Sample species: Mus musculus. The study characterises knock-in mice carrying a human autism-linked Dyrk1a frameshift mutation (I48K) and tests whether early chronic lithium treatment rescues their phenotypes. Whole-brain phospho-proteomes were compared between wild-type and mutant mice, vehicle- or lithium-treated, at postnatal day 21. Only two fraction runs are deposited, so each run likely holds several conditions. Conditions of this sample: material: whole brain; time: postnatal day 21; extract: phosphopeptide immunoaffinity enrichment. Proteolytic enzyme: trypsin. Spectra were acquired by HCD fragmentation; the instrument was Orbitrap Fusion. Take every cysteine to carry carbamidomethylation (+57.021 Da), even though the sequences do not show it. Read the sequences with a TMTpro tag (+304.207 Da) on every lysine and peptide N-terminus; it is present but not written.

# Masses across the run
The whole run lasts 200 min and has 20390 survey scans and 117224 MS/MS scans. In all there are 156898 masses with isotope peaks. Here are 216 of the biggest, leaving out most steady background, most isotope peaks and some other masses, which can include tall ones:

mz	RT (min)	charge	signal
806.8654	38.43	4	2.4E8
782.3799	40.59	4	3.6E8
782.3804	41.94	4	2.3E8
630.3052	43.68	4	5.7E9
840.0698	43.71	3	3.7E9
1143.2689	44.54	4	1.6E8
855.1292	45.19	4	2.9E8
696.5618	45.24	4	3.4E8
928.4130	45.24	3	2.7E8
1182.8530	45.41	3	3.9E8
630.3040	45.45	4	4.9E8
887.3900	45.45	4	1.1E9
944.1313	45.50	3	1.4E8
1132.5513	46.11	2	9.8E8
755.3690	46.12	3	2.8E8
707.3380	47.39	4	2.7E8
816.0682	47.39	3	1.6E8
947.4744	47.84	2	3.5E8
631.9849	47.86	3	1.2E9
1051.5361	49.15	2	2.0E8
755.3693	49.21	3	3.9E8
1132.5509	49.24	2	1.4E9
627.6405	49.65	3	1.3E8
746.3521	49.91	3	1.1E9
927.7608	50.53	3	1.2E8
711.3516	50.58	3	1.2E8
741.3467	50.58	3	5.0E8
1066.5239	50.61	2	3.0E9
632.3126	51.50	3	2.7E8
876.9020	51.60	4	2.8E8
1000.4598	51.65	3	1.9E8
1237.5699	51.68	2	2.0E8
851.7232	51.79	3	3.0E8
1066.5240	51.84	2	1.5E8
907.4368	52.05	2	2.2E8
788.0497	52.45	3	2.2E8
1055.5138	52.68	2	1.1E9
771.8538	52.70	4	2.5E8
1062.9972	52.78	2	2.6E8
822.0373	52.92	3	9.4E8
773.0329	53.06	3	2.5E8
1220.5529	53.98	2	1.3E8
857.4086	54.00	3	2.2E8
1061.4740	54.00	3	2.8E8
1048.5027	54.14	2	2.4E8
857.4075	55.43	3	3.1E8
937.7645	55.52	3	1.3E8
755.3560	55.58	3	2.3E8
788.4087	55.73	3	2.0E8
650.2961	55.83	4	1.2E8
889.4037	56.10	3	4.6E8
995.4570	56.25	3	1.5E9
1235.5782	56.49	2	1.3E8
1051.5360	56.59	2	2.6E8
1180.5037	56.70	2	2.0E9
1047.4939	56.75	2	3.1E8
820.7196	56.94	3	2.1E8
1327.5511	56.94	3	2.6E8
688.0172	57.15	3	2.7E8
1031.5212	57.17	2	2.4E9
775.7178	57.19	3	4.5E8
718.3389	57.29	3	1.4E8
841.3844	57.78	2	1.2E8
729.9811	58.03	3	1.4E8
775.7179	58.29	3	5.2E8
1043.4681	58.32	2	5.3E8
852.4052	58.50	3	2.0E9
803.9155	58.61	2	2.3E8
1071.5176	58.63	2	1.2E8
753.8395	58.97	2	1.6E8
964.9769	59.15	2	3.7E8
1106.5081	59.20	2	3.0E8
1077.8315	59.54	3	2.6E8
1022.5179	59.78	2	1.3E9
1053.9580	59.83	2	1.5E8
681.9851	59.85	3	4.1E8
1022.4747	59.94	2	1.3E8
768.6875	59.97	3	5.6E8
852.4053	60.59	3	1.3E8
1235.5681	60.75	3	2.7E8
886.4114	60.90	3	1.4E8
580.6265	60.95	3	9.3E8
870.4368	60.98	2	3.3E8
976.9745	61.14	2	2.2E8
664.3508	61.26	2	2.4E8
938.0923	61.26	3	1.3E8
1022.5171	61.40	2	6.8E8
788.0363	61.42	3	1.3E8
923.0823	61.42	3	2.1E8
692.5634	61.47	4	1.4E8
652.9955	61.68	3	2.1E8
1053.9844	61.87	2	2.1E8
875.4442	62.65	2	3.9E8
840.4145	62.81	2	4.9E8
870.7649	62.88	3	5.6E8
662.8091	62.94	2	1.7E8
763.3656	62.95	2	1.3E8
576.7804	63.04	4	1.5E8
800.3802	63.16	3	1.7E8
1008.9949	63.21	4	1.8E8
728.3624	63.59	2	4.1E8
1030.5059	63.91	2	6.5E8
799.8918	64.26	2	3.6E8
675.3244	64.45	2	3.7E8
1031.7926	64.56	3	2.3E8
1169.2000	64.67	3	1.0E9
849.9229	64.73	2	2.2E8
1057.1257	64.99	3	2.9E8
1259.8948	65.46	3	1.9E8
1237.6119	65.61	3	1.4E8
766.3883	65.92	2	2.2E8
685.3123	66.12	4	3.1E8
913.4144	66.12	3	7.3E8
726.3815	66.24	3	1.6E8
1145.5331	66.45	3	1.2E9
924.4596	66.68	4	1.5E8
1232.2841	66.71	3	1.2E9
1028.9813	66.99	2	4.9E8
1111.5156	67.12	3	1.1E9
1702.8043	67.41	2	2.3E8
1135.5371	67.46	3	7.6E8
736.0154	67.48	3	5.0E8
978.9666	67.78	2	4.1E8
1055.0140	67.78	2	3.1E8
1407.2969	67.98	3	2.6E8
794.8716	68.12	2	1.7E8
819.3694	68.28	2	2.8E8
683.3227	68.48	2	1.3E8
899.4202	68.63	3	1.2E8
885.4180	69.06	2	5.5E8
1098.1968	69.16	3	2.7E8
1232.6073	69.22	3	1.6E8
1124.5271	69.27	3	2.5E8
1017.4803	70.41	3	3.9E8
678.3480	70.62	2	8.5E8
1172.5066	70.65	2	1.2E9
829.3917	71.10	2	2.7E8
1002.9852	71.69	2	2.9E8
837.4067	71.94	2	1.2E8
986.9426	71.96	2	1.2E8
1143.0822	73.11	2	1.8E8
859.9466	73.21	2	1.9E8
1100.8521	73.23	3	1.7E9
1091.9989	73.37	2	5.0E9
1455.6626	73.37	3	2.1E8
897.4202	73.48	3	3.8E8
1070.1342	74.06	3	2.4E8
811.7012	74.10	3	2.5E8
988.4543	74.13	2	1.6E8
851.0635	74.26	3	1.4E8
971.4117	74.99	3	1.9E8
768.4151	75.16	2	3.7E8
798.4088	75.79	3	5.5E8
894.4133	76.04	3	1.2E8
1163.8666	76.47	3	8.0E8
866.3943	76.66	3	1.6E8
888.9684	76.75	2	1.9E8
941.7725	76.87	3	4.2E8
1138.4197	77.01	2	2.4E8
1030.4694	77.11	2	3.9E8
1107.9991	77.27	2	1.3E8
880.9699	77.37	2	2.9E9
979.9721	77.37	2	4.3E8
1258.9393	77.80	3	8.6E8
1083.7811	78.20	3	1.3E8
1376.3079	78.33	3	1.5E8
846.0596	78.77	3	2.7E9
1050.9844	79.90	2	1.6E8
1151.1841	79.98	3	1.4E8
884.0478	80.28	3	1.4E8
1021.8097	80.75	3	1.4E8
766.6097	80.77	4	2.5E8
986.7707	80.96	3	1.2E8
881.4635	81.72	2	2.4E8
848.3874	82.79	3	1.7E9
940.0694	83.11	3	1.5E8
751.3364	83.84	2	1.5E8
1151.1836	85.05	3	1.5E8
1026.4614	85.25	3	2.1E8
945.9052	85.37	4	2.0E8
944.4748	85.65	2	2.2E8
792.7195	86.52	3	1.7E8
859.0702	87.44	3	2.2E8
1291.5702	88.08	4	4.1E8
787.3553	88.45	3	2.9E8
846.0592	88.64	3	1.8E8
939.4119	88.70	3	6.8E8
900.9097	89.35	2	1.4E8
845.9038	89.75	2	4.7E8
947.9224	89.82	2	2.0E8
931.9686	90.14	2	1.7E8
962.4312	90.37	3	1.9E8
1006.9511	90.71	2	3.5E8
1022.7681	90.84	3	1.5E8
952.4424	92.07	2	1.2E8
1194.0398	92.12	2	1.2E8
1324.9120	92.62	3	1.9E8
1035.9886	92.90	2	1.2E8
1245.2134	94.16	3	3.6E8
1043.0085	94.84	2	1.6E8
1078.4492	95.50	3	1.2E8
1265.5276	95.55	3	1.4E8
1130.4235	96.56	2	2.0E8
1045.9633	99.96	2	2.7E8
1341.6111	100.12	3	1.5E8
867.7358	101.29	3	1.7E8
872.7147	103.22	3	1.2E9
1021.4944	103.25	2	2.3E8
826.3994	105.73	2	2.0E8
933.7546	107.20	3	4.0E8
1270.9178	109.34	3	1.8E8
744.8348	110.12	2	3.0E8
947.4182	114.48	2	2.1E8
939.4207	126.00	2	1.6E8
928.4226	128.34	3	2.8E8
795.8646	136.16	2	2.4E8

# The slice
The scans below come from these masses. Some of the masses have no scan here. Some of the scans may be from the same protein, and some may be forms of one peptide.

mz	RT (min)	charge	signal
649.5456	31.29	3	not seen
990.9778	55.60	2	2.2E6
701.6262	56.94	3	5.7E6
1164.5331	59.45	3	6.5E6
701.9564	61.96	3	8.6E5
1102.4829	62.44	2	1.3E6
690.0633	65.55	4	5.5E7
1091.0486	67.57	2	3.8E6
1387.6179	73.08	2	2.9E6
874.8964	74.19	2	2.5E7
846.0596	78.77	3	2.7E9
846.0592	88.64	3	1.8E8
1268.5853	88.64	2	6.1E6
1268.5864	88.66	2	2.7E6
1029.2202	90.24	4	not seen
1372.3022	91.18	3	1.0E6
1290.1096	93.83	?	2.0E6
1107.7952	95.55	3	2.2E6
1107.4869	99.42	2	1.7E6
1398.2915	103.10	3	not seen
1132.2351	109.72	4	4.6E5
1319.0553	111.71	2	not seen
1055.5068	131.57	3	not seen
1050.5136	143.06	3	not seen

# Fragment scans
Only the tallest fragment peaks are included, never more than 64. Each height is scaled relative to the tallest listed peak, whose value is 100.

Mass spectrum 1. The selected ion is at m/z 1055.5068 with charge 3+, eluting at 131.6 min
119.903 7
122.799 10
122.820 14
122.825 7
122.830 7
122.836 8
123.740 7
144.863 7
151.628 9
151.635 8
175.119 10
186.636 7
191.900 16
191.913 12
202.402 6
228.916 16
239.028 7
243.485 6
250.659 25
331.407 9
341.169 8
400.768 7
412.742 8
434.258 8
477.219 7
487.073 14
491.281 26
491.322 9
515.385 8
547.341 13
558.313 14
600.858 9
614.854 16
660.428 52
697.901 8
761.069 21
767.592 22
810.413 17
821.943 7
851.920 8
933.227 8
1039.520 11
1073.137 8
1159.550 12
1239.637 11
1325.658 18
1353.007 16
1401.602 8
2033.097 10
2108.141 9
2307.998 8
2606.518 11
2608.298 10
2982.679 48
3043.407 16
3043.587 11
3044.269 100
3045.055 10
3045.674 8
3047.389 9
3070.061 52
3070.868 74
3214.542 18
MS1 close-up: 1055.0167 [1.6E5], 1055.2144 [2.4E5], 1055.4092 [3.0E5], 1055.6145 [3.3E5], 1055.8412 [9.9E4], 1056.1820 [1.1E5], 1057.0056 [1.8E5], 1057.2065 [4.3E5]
Possible peptides: {"EIIPDS[Phospho]PM[Oxidation]DVDEALTVTQPESQPPR": 0.90}
From: Mediator of DNA damage checkpoint protein 1 (Mdc1, Q5PSV9)
Matched peaks: 175.119 = y1, 810.413 = y7, 1239.637 = y11, 434.258 = b1, 547.341 = b2, 660.428 = b3

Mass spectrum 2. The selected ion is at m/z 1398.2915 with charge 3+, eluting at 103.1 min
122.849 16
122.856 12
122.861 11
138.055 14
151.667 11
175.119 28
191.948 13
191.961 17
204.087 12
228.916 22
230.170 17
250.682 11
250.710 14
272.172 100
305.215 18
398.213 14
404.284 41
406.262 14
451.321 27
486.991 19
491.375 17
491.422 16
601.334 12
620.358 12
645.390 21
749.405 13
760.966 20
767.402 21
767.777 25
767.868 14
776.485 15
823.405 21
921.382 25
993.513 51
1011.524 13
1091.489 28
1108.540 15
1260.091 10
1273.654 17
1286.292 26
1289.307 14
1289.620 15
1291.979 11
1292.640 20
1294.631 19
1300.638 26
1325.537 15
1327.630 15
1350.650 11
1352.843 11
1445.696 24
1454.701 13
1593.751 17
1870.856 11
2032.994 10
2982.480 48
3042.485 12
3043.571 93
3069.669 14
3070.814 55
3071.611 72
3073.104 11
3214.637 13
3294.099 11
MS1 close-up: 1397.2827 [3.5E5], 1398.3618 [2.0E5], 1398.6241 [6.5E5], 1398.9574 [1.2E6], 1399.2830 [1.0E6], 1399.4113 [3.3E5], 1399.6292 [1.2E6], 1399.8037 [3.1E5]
Possible peptides: {"VSEEAESQQWDTS[Phospho]KGDQVS[Phospho]QNGLPAEQGS[Phospho]PR": 0.45, "VSEEAESQQWDT[Phospho]SKGDQVS[Phospho]QNGLPAEQGS[Phospho]PR": 0.15, "VSEEAES[Phospho]QQWDTSKGDQVS[Phospho]QNGLPAEQGS[Phospho]PR": 0.10, "VSEEAESQQWDT[Phospho]S[Phospho]KGDQVSQNGLPAEQGS[Phospho]PR": 0.05, "other": 0.25}
The peaks do not settle the modification site.
From: Spectrin beta chain, non-erythrocytic 1 (Sptbn1, Q62261), if the peptide is right
Matched peaks, assuming the first: 175.119 = y1, 272.172 = y2, 921.382 = y8, 1091.489 = y10, 404.284 = b1, 620.358 = b3, 749.405 = b4, 1292.640 = b9, 1593.751 = b11, 398.213 = y4-H3PO4, 823.405 = y8-H3PO4, 993.513 = y10-H3PO4, 305.215 = cleaved tag

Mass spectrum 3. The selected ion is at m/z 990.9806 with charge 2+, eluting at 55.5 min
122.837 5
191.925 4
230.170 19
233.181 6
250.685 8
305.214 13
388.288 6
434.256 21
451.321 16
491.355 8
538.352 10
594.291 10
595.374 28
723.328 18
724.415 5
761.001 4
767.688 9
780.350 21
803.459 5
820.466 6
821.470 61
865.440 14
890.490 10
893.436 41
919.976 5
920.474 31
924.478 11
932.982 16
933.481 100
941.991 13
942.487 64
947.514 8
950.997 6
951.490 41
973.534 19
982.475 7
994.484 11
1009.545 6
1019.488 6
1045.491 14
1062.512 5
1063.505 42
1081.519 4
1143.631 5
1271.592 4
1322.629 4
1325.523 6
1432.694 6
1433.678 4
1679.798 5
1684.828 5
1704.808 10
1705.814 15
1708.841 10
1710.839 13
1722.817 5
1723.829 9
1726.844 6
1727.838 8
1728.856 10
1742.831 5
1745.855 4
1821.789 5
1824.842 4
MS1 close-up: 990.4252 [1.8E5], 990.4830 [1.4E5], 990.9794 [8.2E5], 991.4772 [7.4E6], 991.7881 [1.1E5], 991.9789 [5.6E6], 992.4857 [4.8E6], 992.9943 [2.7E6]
Possible peptides: {"QCEGITS[Phospho]PEGSK": 0.95, "QCEGIT[Phospho]SPEGSK": 0.05}
The peaks do not settle the modification site.
From: Protein phosphatase methylesterase 1 (Ppme1, Q8BVQ5)
Matched peaks, assuming the first: 451.321 = y1, 538.352 = y2, 595.374 = y3, 724.415 = y4, 821.470 = y5, 803.459 = y5-H2O, 890.490 = y6-H3PO4, 941.991 = precursor-H3PO4++, 982.475 = precursor-NH3++, 305.214 = cleaved tag

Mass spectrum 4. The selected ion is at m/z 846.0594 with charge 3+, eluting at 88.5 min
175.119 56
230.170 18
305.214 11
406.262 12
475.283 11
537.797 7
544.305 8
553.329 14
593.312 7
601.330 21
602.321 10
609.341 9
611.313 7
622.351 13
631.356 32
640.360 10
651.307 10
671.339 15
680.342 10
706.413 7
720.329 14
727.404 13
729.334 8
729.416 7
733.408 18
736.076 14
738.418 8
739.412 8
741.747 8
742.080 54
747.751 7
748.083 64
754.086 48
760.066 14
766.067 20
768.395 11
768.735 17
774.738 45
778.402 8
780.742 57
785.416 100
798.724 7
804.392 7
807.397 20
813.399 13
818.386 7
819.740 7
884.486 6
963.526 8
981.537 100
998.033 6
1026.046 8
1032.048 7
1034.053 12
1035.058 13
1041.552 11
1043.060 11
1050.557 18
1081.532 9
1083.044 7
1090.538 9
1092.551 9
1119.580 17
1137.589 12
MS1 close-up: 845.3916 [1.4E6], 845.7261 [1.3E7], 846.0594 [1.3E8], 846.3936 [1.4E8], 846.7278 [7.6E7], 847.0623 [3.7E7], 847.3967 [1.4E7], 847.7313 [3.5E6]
Possible peptides: {"TS[Phospho]S[Phospho]KESS[Phospho]PVPSPTLDR": 0.95}
From: Spectrin beta chain, non-erythrocytic 1 (Sptbn1, Q62261)
Matched peaks: 175.119 = y1, 601.330 = y5, 785.416 = y7, 884.486 = y8, 981.537 = y9, 406.262 = b1, 651.307 = b5++, 671.339 = y6-NH3, 768.395 = y7-NH3, 963.526 = y9-H2O, 1050.557 = y10-H3PO4, 1137.589 = y11-H3PO4, 475.283 = b2-H3PO4, 537.797 = b4-H3PO4++, 602.321 = b5-H3PO4++, 729.334 = b7-H3PO4++, 813.399 = precursor-H3PO4+++, 305.214 = cleaved tag

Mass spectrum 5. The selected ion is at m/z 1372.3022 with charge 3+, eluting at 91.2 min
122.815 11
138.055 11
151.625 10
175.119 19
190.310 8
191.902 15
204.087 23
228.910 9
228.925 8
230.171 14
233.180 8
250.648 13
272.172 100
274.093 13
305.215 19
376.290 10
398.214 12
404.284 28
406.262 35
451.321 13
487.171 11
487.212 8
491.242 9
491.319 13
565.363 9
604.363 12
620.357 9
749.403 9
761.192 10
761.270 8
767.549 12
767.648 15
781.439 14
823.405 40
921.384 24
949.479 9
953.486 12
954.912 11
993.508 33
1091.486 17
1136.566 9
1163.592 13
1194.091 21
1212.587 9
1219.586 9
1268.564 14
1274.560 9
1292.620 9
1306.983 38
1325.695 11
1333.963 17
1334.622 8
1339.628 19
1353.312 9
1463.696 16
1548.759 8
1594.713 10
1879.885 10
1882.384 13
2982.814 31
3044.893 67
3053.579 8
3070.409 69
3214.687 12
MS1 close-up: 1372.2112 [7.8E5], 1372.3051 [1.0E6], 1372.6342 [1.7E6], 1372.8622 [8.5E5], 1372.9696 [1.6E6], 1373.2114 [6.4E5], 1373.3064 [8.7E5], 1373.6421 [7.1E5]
Possible peptides: {"VSEEAESQQWDTSKGDQVS[Phospho]QNGLPAEQGS[Phospho]PR at M+2": 0.30, "VSEEAESQQWDT[Phospho]SKGDQVSQN[Deamidated]GLPAEQGS[Phospho]PR at M+1": 0.25, "VSEEAES[Phospho]QQWDTSKGDQVSQNGLPAEQGS[Phospho]PR at M+2": 0.15, "VSEEAESQQWDTS[Phospho]KGDQVSQNGLPAEQGS[Phospho]PR at M+2": 0.10, "other": 0.20}
From: Spectrin beta chain, non-erythrocytic 1 (Sptbn1, Q62261), if the peptide is right
Matched peaks, assuming the first: 175.119 = y1, 272.172 = y2, 921.384 = y8, 1091.486 = y10, 404.284 = b1, 491.319 = b2, 620.357 = b3, 749.403 = b4, 949.479 = b6, 1292.620 = b9, 398.214 = y4-H3PO4, 823.405 = y8-H3PO4, 993.508 = y10-H3PO4, 376.290 = a1, 305.215 = cleaved tag

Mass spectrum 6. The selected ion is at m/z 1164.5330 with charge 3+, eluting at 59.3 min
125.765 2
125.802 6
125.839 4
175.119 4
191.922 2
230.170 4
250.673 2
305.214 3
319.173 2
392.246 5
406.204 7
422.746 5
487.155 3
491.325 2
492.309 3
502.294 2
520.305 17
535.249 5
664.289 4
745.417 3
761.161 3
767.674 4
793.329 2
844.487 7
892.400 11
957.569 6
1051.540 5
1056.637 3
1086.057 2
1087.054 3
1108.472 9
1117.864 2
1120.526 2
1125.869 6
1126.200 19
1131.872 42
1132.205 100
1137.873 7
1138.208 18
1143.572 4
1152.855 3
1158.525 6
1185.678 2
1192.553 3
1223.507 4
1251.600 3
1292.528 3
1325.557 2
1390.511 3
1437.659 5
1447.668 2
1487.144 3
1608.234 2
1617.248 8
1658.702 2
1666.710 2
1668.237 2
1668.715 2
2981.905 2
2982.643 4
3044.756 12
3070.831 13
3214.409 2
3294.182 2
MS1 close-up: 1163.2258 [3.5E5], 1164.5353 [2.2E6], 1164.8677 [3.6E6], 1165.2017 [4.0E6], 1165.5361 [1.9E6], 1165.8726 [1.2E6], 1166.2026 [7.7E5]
Possible peptides: {"SQPQVLVEQSQSASGRDS[Phospho]DTDVEEESSGR": 0.95}
From: Mediator of DNA damage checkpoint protein 1 (Mdc1, Q5PSV9)
Matched peaks: 175.119 = y1, 319.173 = y3, 406.204 = y4, 535.249 = y5, 664.289 = y6, 793.329 = y7, 892.400 = y8, 1108.472 = y10, 1223.507 = y11, 1390.511 = y12, 392.246 = b1, 520.305 = b2, 745.417 = b4, 844.487 = b5, 957.569 = b6, 1056.637 = b7, 1185.678 = b8, 1051.540 = b17++, 1192.553 = b19++, 1292.528 = y12-H3PO4, 1437.659 = y27-H3PO4++, 502.294 = b2-H2O, 1086.057 = b18-H3PO4++, 1143.572 = b19-H3PO4++, 1251.600 = b21-H3PO4++, 492.309 = a2, 1131.872 = precursor-H3PO4+++, 1158.525 = precursor-H2O+++, 305.214 = cleaved tag, 1132.205 = precursor-H3PO4+++ 13C

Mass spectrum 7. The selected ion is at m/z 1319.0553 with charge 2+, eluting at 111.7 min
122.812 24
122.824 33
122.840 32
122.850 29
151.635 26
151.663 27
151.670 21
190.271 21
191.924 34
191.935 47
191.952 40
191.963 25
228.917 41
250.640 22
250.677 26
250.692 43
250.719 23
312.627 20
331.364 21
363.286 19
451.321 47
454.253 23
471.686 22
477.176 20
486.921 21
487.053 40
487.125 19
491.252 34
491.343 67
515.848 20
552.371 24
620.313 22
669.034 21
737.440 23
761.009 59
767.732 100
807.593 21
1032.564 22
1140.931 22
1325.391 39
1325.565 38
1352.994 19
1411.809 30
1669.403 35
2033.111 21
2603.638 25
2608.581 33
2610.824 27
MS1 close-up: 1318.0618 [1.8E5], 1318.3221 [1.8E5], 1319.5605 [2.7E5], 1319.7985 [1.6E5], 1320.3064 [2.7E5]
Possible peptides: none found

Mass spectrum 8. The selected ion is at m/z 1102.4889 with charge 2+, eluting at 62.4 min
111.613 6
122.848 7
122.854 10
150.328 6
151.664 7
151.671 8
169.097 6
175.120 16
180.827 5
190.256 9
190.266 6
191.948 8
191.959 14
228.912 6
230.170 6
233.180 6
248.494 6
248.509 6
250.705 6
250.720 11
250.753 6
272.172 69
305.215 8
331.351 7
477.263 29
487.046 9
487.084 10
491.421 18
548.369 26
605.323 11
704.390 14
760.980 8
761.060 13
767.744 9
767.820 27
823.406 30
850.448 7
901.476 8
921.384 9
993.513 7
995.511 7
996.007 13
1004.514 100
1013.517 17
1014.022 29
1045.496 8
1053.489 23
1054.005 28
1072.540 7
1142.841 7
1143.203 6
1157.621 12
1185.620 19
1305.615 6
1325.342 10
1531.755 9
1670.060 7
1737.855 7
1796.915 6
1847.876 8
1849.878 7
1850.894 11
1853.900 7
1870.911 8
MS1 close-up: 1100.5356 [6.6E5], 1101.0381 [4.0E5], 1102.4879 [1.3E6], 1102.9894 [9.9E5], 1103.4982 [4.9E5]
Possible peptides: {"GDQVS[Phospho]QNGLPAEQGS[Phospho]PR": 0.99}
From: Spectrin beta chain, non-erythrocytic 1 (Sptbn1, Q62261)
Matched peaks: 175.120 = y1, 272.172 = y2, 921.384 = y8, 477.263 = b2, 605.323 = b3, 704.390 = b4, 823.406 = y8-H3PO4, 993.513 = y10-H3PO4, 901.476 = b6-H3PO4, 1072.540 = b8-H3PO4, 1185.620 = b9-H3PO4, 305.215 = cleaved tag

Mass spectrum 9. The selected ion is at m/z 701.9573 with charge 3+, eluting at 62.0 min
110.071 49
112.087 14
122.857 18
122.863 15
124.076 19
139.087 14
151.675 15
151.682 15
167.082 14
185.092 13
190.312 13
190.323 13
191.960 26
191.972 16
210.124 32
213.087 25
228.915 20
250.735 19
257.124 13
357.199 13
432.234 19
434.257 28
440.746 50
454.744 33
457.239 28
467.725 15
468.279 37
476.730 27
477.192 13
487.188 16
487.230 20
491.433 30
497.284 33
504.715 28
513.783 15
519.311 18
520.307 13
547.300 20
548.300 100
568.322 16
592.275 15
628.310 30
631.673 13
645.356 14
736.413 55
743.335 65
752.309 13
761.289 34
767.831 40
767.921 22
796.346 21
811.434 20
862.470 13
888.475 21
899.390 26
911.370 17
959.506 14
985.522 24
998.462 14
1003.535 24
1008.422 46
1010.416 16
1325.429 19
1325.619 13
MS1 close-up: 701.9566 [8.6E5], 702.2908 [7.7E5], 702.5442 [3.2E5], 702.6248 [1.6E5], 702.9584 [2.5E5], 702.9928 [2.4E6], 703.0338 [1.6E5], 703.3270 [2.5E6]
Possible peptides: {"YCN[Deamidated]S[Phospho]SVPDLEHCHT": 0.60, "other": 0.40}
From: Leucine-rich repeat transmembrane protein FLRT2 (Flrt2, Q8BLU0), if the peptide is right
Matched peaks: 257.124 = y2, 796.346 = y6, 911.370 = y7, 1008.422 = y8, 504.715 = y8++, 468.279 = b1, 628.310 = b2, 743.335 = b3, 899.390 = b5-H3PO4, 998.462 = b6-H3PO4, 592.275 = internal PDLEH, 752.309 = internal PDLEHC, 110.071 = imm. H

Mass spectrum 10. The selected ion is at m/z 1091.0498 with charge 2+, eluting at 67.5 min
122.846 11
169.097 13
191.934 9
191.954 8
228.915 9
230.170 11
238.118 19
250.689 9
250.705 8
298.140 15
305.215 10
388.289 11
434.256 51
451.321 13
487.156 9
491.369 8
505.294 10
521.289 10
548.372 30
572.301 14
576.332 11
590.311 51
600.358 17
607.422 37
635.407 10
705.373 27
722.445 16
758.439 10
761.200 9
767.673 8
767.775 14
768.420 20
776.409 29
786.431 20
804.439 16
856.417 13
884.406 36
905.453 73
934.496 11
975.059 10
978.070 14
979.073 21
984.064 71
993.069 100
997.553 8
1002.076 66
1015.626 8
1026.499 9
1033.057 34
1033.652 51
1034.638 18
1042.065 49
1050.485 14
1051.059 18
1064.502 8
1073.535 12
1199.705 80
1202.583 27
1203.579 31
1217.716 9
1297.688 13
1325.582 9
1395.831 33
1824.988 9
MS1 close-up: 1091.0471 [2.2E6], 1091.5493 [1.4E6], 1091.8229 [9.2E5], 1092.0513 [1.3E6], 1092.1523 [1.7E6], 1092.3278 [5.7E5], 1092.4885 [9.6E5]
Possible peptides: {"ESS[Phospho]PVPS[Phospho]PTLDRK": 0.75, "ESS[Phospho]PVPSPT[Phospho]LDRK": 0.25}
The peaks do not settle the modification site.
From: Spectrin beta chain, non-erythrocytic 1 (Sptbn1, Q62261)
Matched peaks, assuming the first: 451.321 = y1, 607.422 = y2, 722.445 = y3, 1297.688 = y8, 434.256 = b1, 521.289 = b2, 884.406 = b5, 1015.626 = y6-H2O, 1199.705 = y8-H3PO4, 600.358 = y8-H3PO4++, 1395.831 = y10-H3PO4, 590.311 = b3-H3PO4, 786.431 = b5-H3PO4, 1050.485 = b7-H3PO4, 856.417 = a5, 1042.065 = precursor-H3PO4++, 305.215 = cleaved tag

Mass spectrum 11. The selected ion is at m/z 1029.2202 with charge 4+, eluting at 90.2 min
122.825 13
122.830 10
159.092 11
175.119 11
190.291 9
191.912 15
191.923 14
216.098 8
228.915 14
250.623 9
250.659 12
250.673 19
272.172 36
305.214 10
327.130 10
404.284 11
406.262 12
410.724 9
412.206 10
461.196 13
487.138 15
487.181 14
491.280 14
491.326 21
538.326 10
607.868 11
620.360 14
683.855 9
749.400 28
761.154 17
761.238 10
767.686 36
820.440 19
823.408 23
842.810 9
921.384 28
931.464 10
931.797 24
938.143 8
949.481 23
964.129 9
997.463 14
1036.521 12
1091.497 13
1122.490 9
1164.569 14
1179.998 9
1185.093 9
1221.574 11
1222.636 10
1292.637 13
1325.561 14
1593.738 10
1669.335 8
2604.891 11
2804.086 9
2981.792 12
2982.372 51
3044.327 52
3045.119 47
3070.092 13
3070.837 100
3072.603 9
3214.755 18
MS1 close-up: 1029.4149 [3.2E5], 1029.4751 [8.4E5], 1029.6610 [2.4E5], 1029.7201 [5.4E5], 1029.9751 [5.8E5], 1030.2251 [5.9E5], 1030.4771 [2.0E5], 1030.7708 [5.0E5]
Possible peptides: {"VSEEAESQQWDTSKGDQVS[Phospho]QNGLPAEQGS[Phospho]PR at M+1": 0.35, "VSEEAESQQWDT[Phospho]SKGDQVSQN[Deamidated]GLPAEQGS[Phospho]PR": 0.25, "VSEEAESQQWDTS[Phospho]KGDQVSQNGLPAEQGS[Phospho]PR at M+1": 0.15, "VSEEAESQQWDT[Phospho]SKGDQVSQNGLPAEQGS[Phospho]PR at M+1": 0.05, "other": 0.20}
From: Spectrin beta chain, non-erythrocytic 1 (Sptbn1, Q62261)
Matched peaks, assuming the first: 175.119 = y1, 272.172 = y2, 921.384 = y8, 461.196 = y8++, 1091.497 = y10, 404.284 = b1, 620.360 = b3, 749.400 = b4, 820.440 = b5, 949.481 = b6, 1036.521 = b7, 1164.569 = b8, 1292.637 = b9, 1593.738 = b11, 823.408 = y8-H3PO4, 412.206 = y8-H3PO4++, 931.464 = b6-H2O, 159.092 = imm. W, 305.214 = cleaved tag

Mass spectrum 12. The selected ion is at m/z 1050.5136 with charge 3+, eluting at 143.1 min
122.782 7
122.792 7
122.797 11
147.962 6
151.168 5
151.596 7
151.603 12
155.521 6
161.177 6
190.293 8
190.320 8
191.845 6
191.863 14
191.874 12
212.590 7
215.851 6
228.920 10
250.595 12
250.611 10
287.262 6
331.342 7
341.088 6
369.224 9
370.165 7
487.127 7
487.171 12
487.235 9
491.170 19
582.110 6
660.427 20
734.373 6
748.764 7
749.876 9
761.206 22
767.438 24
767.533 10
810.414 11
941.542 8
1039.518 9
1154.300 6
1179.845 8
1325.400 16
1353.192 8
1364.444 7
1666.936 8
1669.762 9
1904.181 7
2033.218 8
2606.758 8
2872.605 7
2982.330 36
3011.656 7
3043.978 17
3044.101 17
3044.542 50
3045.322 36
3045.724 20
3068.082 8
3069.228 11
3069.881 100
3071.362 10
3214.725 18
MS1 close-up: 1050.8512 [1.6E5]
Possible peptides: {"EIIPDS[Phospho]PMDVDEALTVTQPESQPPR at M+1": 0.60, "other": 0.40}
From: Mediator of DNA damage checkpoint protein 1 (Mdc1, Q5PSV9), if the peptide is right
Matched peaks: 369.224 = y3, 810.414 = y7, 660.427 = b3, 1039.518 = b6, 941.542 = b6-H3PO4

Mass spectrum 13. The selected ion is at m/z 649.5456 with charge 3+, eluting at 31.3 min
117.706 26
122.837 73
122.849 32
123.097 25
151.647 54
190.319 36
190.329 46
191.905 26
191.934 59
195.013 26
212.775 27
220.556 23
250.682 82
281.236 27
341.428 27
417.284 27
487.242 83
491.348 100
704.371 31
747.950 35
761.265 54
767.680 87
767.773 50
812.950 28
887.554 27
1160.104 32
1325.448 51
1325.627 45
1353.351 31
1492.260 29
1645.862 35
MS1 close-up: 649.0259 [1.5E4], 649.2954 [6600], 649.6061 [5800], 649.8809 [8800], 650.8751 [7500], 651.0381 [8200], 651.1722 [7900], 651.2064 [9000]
Possible peptides: no confident match

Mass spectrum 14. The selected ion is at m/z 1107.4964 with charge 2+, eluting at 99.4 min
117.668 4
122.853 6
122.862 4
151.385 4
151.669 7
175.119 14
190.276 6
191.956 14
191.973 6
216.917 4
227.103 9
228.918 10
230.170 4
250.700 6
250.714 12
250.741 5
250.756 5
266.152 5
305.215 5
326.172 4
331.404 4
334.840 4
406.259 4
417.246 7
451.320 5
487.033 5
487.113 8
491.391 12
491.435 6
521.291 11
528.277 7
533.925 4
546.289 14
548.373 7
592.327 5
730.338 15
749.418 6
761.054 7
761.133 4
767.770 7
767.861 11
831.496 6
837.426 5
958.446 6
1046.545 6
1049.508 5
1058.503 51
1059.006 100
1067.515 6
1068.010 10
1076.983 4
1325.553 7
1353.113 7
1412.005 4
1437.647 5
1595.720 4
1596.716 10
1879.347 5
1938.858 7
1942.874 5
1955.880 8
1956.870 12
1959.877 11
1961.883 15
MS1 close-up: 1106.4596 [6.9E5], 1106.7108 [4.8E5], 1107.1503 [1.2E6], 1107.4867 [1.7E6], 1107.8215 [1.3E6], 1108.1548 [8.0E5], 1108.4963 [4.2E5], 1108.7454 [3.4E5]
Possible peptides: {"TDASSASSFLDS[Phospho]DELER": 0.98}
From: RNA-binding protein 39 (Rbm39, Q8VH51)
Matched peaks: 175.119 = y1, 417.246 = y3, 546.289 = y4, 406.259 = b1, 521.291 = b2, 592.327 = b3, 837.426 = b6, 528.277 = y4-H2O, 730.338 = y6-H3PO4, 958.446 = y8-H3PO4, 1437.647 = y13-H3PO4, 1595.720 = y15-H3PO4, 1058.503 = precursor-H3PO4++, 305.215 = cleaved tag, 1059.006 = precursor-H3PO4++ 13C

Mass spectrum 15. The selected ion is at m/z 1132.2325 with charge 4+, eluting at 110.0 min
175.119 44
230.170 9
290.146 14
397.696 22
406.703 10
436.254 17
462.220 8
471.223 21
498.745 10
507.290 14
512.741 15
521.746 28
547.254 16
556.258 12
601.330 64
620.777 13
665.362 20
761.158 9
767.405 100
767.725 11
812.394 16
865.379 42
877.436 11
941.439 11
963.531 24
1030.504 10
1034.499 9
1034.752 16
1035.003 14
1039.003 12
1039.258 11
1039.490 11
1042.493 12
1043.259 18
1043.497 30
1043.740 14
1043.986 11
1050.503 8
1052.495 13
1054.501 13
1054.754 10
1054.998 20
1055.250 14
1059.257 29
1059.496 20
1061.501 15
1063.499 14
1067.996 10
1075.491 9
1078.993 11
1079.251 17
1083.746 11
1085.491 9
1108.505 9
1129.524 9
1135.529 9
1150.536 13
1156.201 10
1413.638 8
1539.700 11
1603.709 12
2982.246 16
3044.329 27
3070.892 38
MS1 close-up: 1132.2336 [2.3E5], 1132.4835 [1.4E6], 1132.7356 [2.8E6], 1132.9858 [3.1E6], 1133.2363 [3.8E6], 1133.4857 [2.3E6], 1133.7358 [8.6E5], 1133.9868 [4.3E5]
Possible peptides: {"MAGTM[Oxidation]ETSEMVNGAAEQRTS[Phospho]S[Phospho]KESS[Phospho]PVPS[Phospho]PTLDR": 0.35, "MAGTM[Oxidation]ETSEMVNGAAEQRT[Phospho]SS[Phospho]KESS[Phospho]PVPS[Phospho]PTLDR": 0.20, "MAGTM[Oxidation]ETSEMVNGAAEQRT[Phospho]S[Phospho]SKESS[Phospho]PVPS[Phospho]PTLDR": 0.15, "MAGTM[Oxidation]ETSEMVNGAAEQRTS[Phospho]S[Phospho]KES[Phospho]SPVPS[Phospho]PTLDR": 0.05, "other": 0.25}
The peaks do not settle the modification site.
From: Spectrin beta chain, non-erythrocytic 1 (Sptbn1, Q62261), if the peptide is right
Matched peaks, assuming the first: 175.119 = y1, 290.146 = y2, 601.330 = y5, 865.379 = y7, 1061.501 = y9, 436.254 = b1, 507.290 = b2, 665.362 = b4, 812.394 = b5, 941.439 = b6, 1042.493 = b7, 1129.524 = b8, 767.405 = y7-H3PO4, 963.531 = y9-H3PO4, 1043.497 = y9-H2O, 1413.638 = y22-H3PO4++, 877.436 = b6-CH4SO

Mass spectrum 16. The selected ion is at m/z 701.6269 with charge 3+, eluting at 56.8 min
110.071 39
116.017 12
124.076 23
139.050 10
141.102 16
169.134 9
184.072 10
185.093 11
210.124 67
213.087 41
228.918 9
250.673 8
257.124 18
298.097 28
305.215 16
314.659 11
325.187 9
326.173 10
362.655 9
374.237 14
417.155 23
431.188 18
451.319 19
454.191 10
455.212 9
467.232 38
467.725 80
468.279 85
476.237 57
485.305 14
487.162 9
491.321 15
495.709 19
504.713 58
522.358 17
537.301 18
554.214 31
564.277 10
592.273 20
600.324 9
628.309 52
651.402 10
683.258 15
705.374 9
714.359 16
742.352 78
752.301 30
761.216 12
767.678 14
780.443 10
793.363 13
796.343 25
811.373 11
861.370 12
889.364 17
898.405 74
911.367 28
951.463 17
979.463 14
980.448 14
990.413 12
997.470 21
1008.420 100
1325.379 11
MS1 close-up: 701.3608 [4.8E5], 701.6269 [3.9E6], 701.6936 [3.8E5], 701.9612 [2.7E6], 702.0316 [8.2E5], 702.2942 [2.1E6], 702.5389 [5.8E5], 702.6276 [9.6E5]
Possible peptides: {"YCNS[Phospho]SVPDLEHCHT": 0.50, "YCNSS[Phospho]VPDLEHCHT": 0.50}
The peaks do not settle the modification site.
From: Leucine-rich repeat transmembrane protein FLRT2 (Flrt2, Q8BLU0)
Matched peaks, assuming the first: 257.124 = y2, 417.155 = y3, 554.214 = y4, 683.258 = y5, 796.343 = y6, 911.367 = y7, 1008.420 = y8, 504.713 = y8++, 468.279 = b1, 628.309 = b2, 742.352 = b3, 990.413 = y8-H2O, 495.709 = y8-H2O++, 811.373 = b4-H3PO4, 898.405 = b5-H3PO4, 997.470 = b6-H3PO4, 714.359 = a3, 185.093 = internal PD-CO, 213.087 = internal PD, 298.097 = internal HC, 326.173 = internal PDL, 455.212 = internal PDLE, 592.273 = internal PDLEH, 752.301 = internal PDLEHC, 110.071 = imm. H, 305.215 = cleaved tag

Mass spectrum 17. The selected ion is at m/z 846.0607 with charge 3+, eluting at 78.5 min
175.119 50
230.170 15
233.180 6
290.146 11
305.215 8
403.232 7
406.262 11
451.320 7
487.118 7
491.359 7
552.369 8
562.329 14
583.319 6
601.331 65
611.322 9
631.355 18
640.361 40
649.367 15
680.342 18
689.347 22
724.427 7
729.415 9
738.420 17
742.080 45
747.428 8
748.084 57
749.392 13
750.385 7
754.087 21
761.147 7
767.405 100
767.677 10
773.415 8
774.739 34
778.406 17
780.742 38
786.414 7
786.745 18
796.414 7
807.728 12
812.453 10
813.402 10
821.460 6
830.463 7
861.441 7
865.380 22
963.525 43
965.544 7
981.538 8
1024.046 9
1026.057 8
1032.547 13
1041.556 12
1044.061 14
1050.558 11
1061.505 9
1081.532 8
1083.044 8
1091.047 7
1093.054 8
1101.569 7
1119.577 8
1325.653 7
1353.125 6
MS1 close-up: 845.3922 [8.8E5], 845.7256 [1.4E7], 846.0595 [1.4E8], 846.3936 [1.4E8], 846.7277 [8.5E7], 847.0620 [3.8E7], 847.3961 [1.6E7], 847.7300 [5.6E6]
Possible peptides: {"TS[Phospho]SKES[Phospho]SPVPS[Phospho]PTLDR": 0.40, "TSS[Phospho]KES[Phospho]SPVPS[Phospho]PTLDR": 0.25, "TS[Phospho]SKESS[Phospho]PVPS[Phospho]PTLDR": 0.15, "TSS[Phospho]KESS[Phospho]PVPS[Phospho]PTLDR": 0.10}
The peaks do not settle the modification site.
From: Spectrin beta chain, non-erythrocytic 1 (Sptbn1, Q62261)
Matched peaks, assuming the first: 175.119 = y1, 290.146 = y2, 403.232 = y3, 601.331 = y5, 865.380 = y7, 1061.505 = y9, 406.262 = b1, 611.322 = b5++, 583.319 = y5-H2O, 767.405 = y7-H3PO4, 963.525 = y9-H3PO4, 1050.558 = y10-H3PO4, 562.329 = b5-H3PO4++, 689.347 = b7-H3PO4++, 813.402 = precursor-H3PO4+++, 305.215 = cleaved tag

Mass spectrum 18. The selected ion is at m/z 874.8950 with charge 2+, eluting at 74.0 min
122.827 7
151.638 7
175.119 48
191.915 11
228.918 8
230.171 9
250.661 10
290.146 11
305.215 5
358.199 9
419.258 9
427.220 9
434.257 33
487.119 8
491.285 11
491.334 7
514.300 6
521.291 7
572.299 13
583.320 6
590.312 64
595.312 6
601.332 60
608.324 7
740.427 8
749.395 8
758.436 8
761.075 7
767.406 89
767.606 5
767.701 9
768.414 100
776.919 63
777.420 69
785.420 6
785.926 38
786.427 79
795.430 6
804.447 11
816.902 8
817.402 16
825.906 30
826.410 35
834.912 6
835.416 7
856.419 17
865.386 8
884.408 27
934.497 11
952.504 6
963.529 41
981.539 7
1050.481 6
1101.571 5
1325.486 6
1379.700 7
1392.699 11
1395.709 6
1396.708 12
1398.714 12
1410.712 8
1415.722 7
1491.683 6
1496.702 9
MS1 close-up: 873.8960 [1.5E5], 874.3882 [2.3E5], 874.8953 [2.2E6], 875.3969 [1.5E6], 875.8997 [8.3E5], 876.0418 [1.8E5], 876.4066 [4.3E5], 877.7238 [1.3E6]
Possible peptides: {"ESS[Phospho]PVPS[Phospho]PTLDR": 0.98}
From: Spectrin beta chain, non-erythrocytic 1 (Sptbn1, Q62261)
Matched peaks: 175.119 = y1, 290.146 = y2, 601.332 = y5, 865.386 = y7, 434.257 = b1, 521.291 = b2, 884.408 = b5, 583.320 = y5-H2O, 767.406 = y7-H3PO4, 963.529 = y9-H3PO4, 590.312 = b3-H3PO4, 786.427 = b5-H3PO4, 1050.481 = b7-H3PO4, 856.419 = a5, 825.906 = precursor-H3PO4++, 427.220 = internal PTLD, 305.215 = cleaved tag, 826.410 = precursor-H3PO4++ 13C

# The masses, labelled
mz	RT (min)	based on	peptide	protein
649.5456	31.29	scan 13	unknown	-
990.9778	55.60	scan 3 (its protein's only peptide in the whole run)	QCEGITS[Phospho]PEGSK (site uncertain)	Ppme1 (rests on one peptide)
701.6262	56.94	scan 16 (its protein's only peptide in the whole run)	YCNS[Phospho]SVPDLEHCHT (site uncertain)	Flrt2 (rests on one peptide)
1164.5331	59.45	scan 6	SQPQVLVEQSQSASGRDS[Phospho]DTDVEEESSGR	Mdc1
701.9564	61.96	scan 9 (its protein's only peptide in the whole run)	YCN[Deamidated]S[Phospho]SVPDLEHCHT (uncertain)	Flrt2, if the peptide is right (rests on one peptide)
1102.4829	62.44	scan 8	GDQVS[Phospho]QNGLPAEQGS[Phospho]PR	Sptbn1
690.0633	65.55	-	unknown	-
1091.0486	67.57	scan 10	ESS[Phospho]PVPS[Phospho]PTLDRK (site uncertain)	Sptbn1
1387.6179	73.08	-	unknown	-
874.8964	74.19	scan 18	ESS[Phospho]PVPS[Phospho]PTLDR	Sptbn1
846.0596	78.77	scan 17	TS[Phospho]SKES[Phospho]SPVPS[Phospho]PTLDR (site uncertain)	Sptbn1
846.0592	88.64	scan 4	TS[Phospho]S[Phospho]KESS[Phospho]PVPSPTLDR	Sptbn1
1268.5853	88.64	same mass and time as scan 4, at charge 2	TS[Phospho]S[Phospho]KESS[Phospho]PVPSPTLDR	Sptbn1
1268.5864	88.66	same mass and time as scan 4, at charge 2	TS[Phospho]S[Phospho]KESS[Phospho]PVPSPTLDR	Sptbn1
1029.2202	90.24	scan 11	VSEEAESQQWDTSKGDQVS[Phospho]QNGLPAEQGS[Phospho]PR at M+1 (modification uncertain)	Sptbn1
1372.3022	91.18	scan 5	VSEEAESQQWDTSKGDQVS[Phospho]QNGLPAEQGS[Phospho]PR at M+2 (only a guess)	Sptbn1, if the peptide is right
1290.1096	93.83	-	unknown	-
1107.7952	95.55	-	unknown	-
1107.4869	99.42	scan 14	TDASSASSFLDS[Phospho]DELER	Rbm39
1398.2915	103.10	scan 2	VSEEAESQQWDTS[Phospho]KGDQVS[Phospho]QNGLPAEQGS[Phospho]PR (only a guess)	Sptbn1, if the peptide is right
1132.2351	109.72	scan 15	MAGTM[Oxidation]ETSEMVNGAAEQRTS[Phospho]S[Phospho]KESS[Phospho]PVPS[Phospho]PTLDR (only a guess)	Sptbn1, if the peptide is right
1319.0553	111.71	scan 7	unknown	-
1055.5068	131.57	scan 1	EIIPDS[Phospho]PM[Oxidation]DVDEALTVTQPESQPPR	Mdc1
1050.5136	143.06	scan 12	EIIPDS[Phospho]PMDVDEALTVTQPESQPPR at M+1 (uncertain)	Mdc1, if the peptide is right

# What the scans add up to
- Scans 1 and 6: 2 peptides of Mediator of DNA damage checkpoint protein 1 (Mdc1, Q5PSV9). These scans cover residues 425-453 and 456-480 of its 1707 residues. Scan 12 may belong here too.
- Scans 4, 8, 10, 11, 17 and 18: 5 peptides of Spectrin beta chain, non-erythrocytic 1 (Sptbn1, Q62261). These scans cover residues 2109-2139 and 2158-2174 of its 2363 residues. Scans 2, 5 and 15 may belong here too.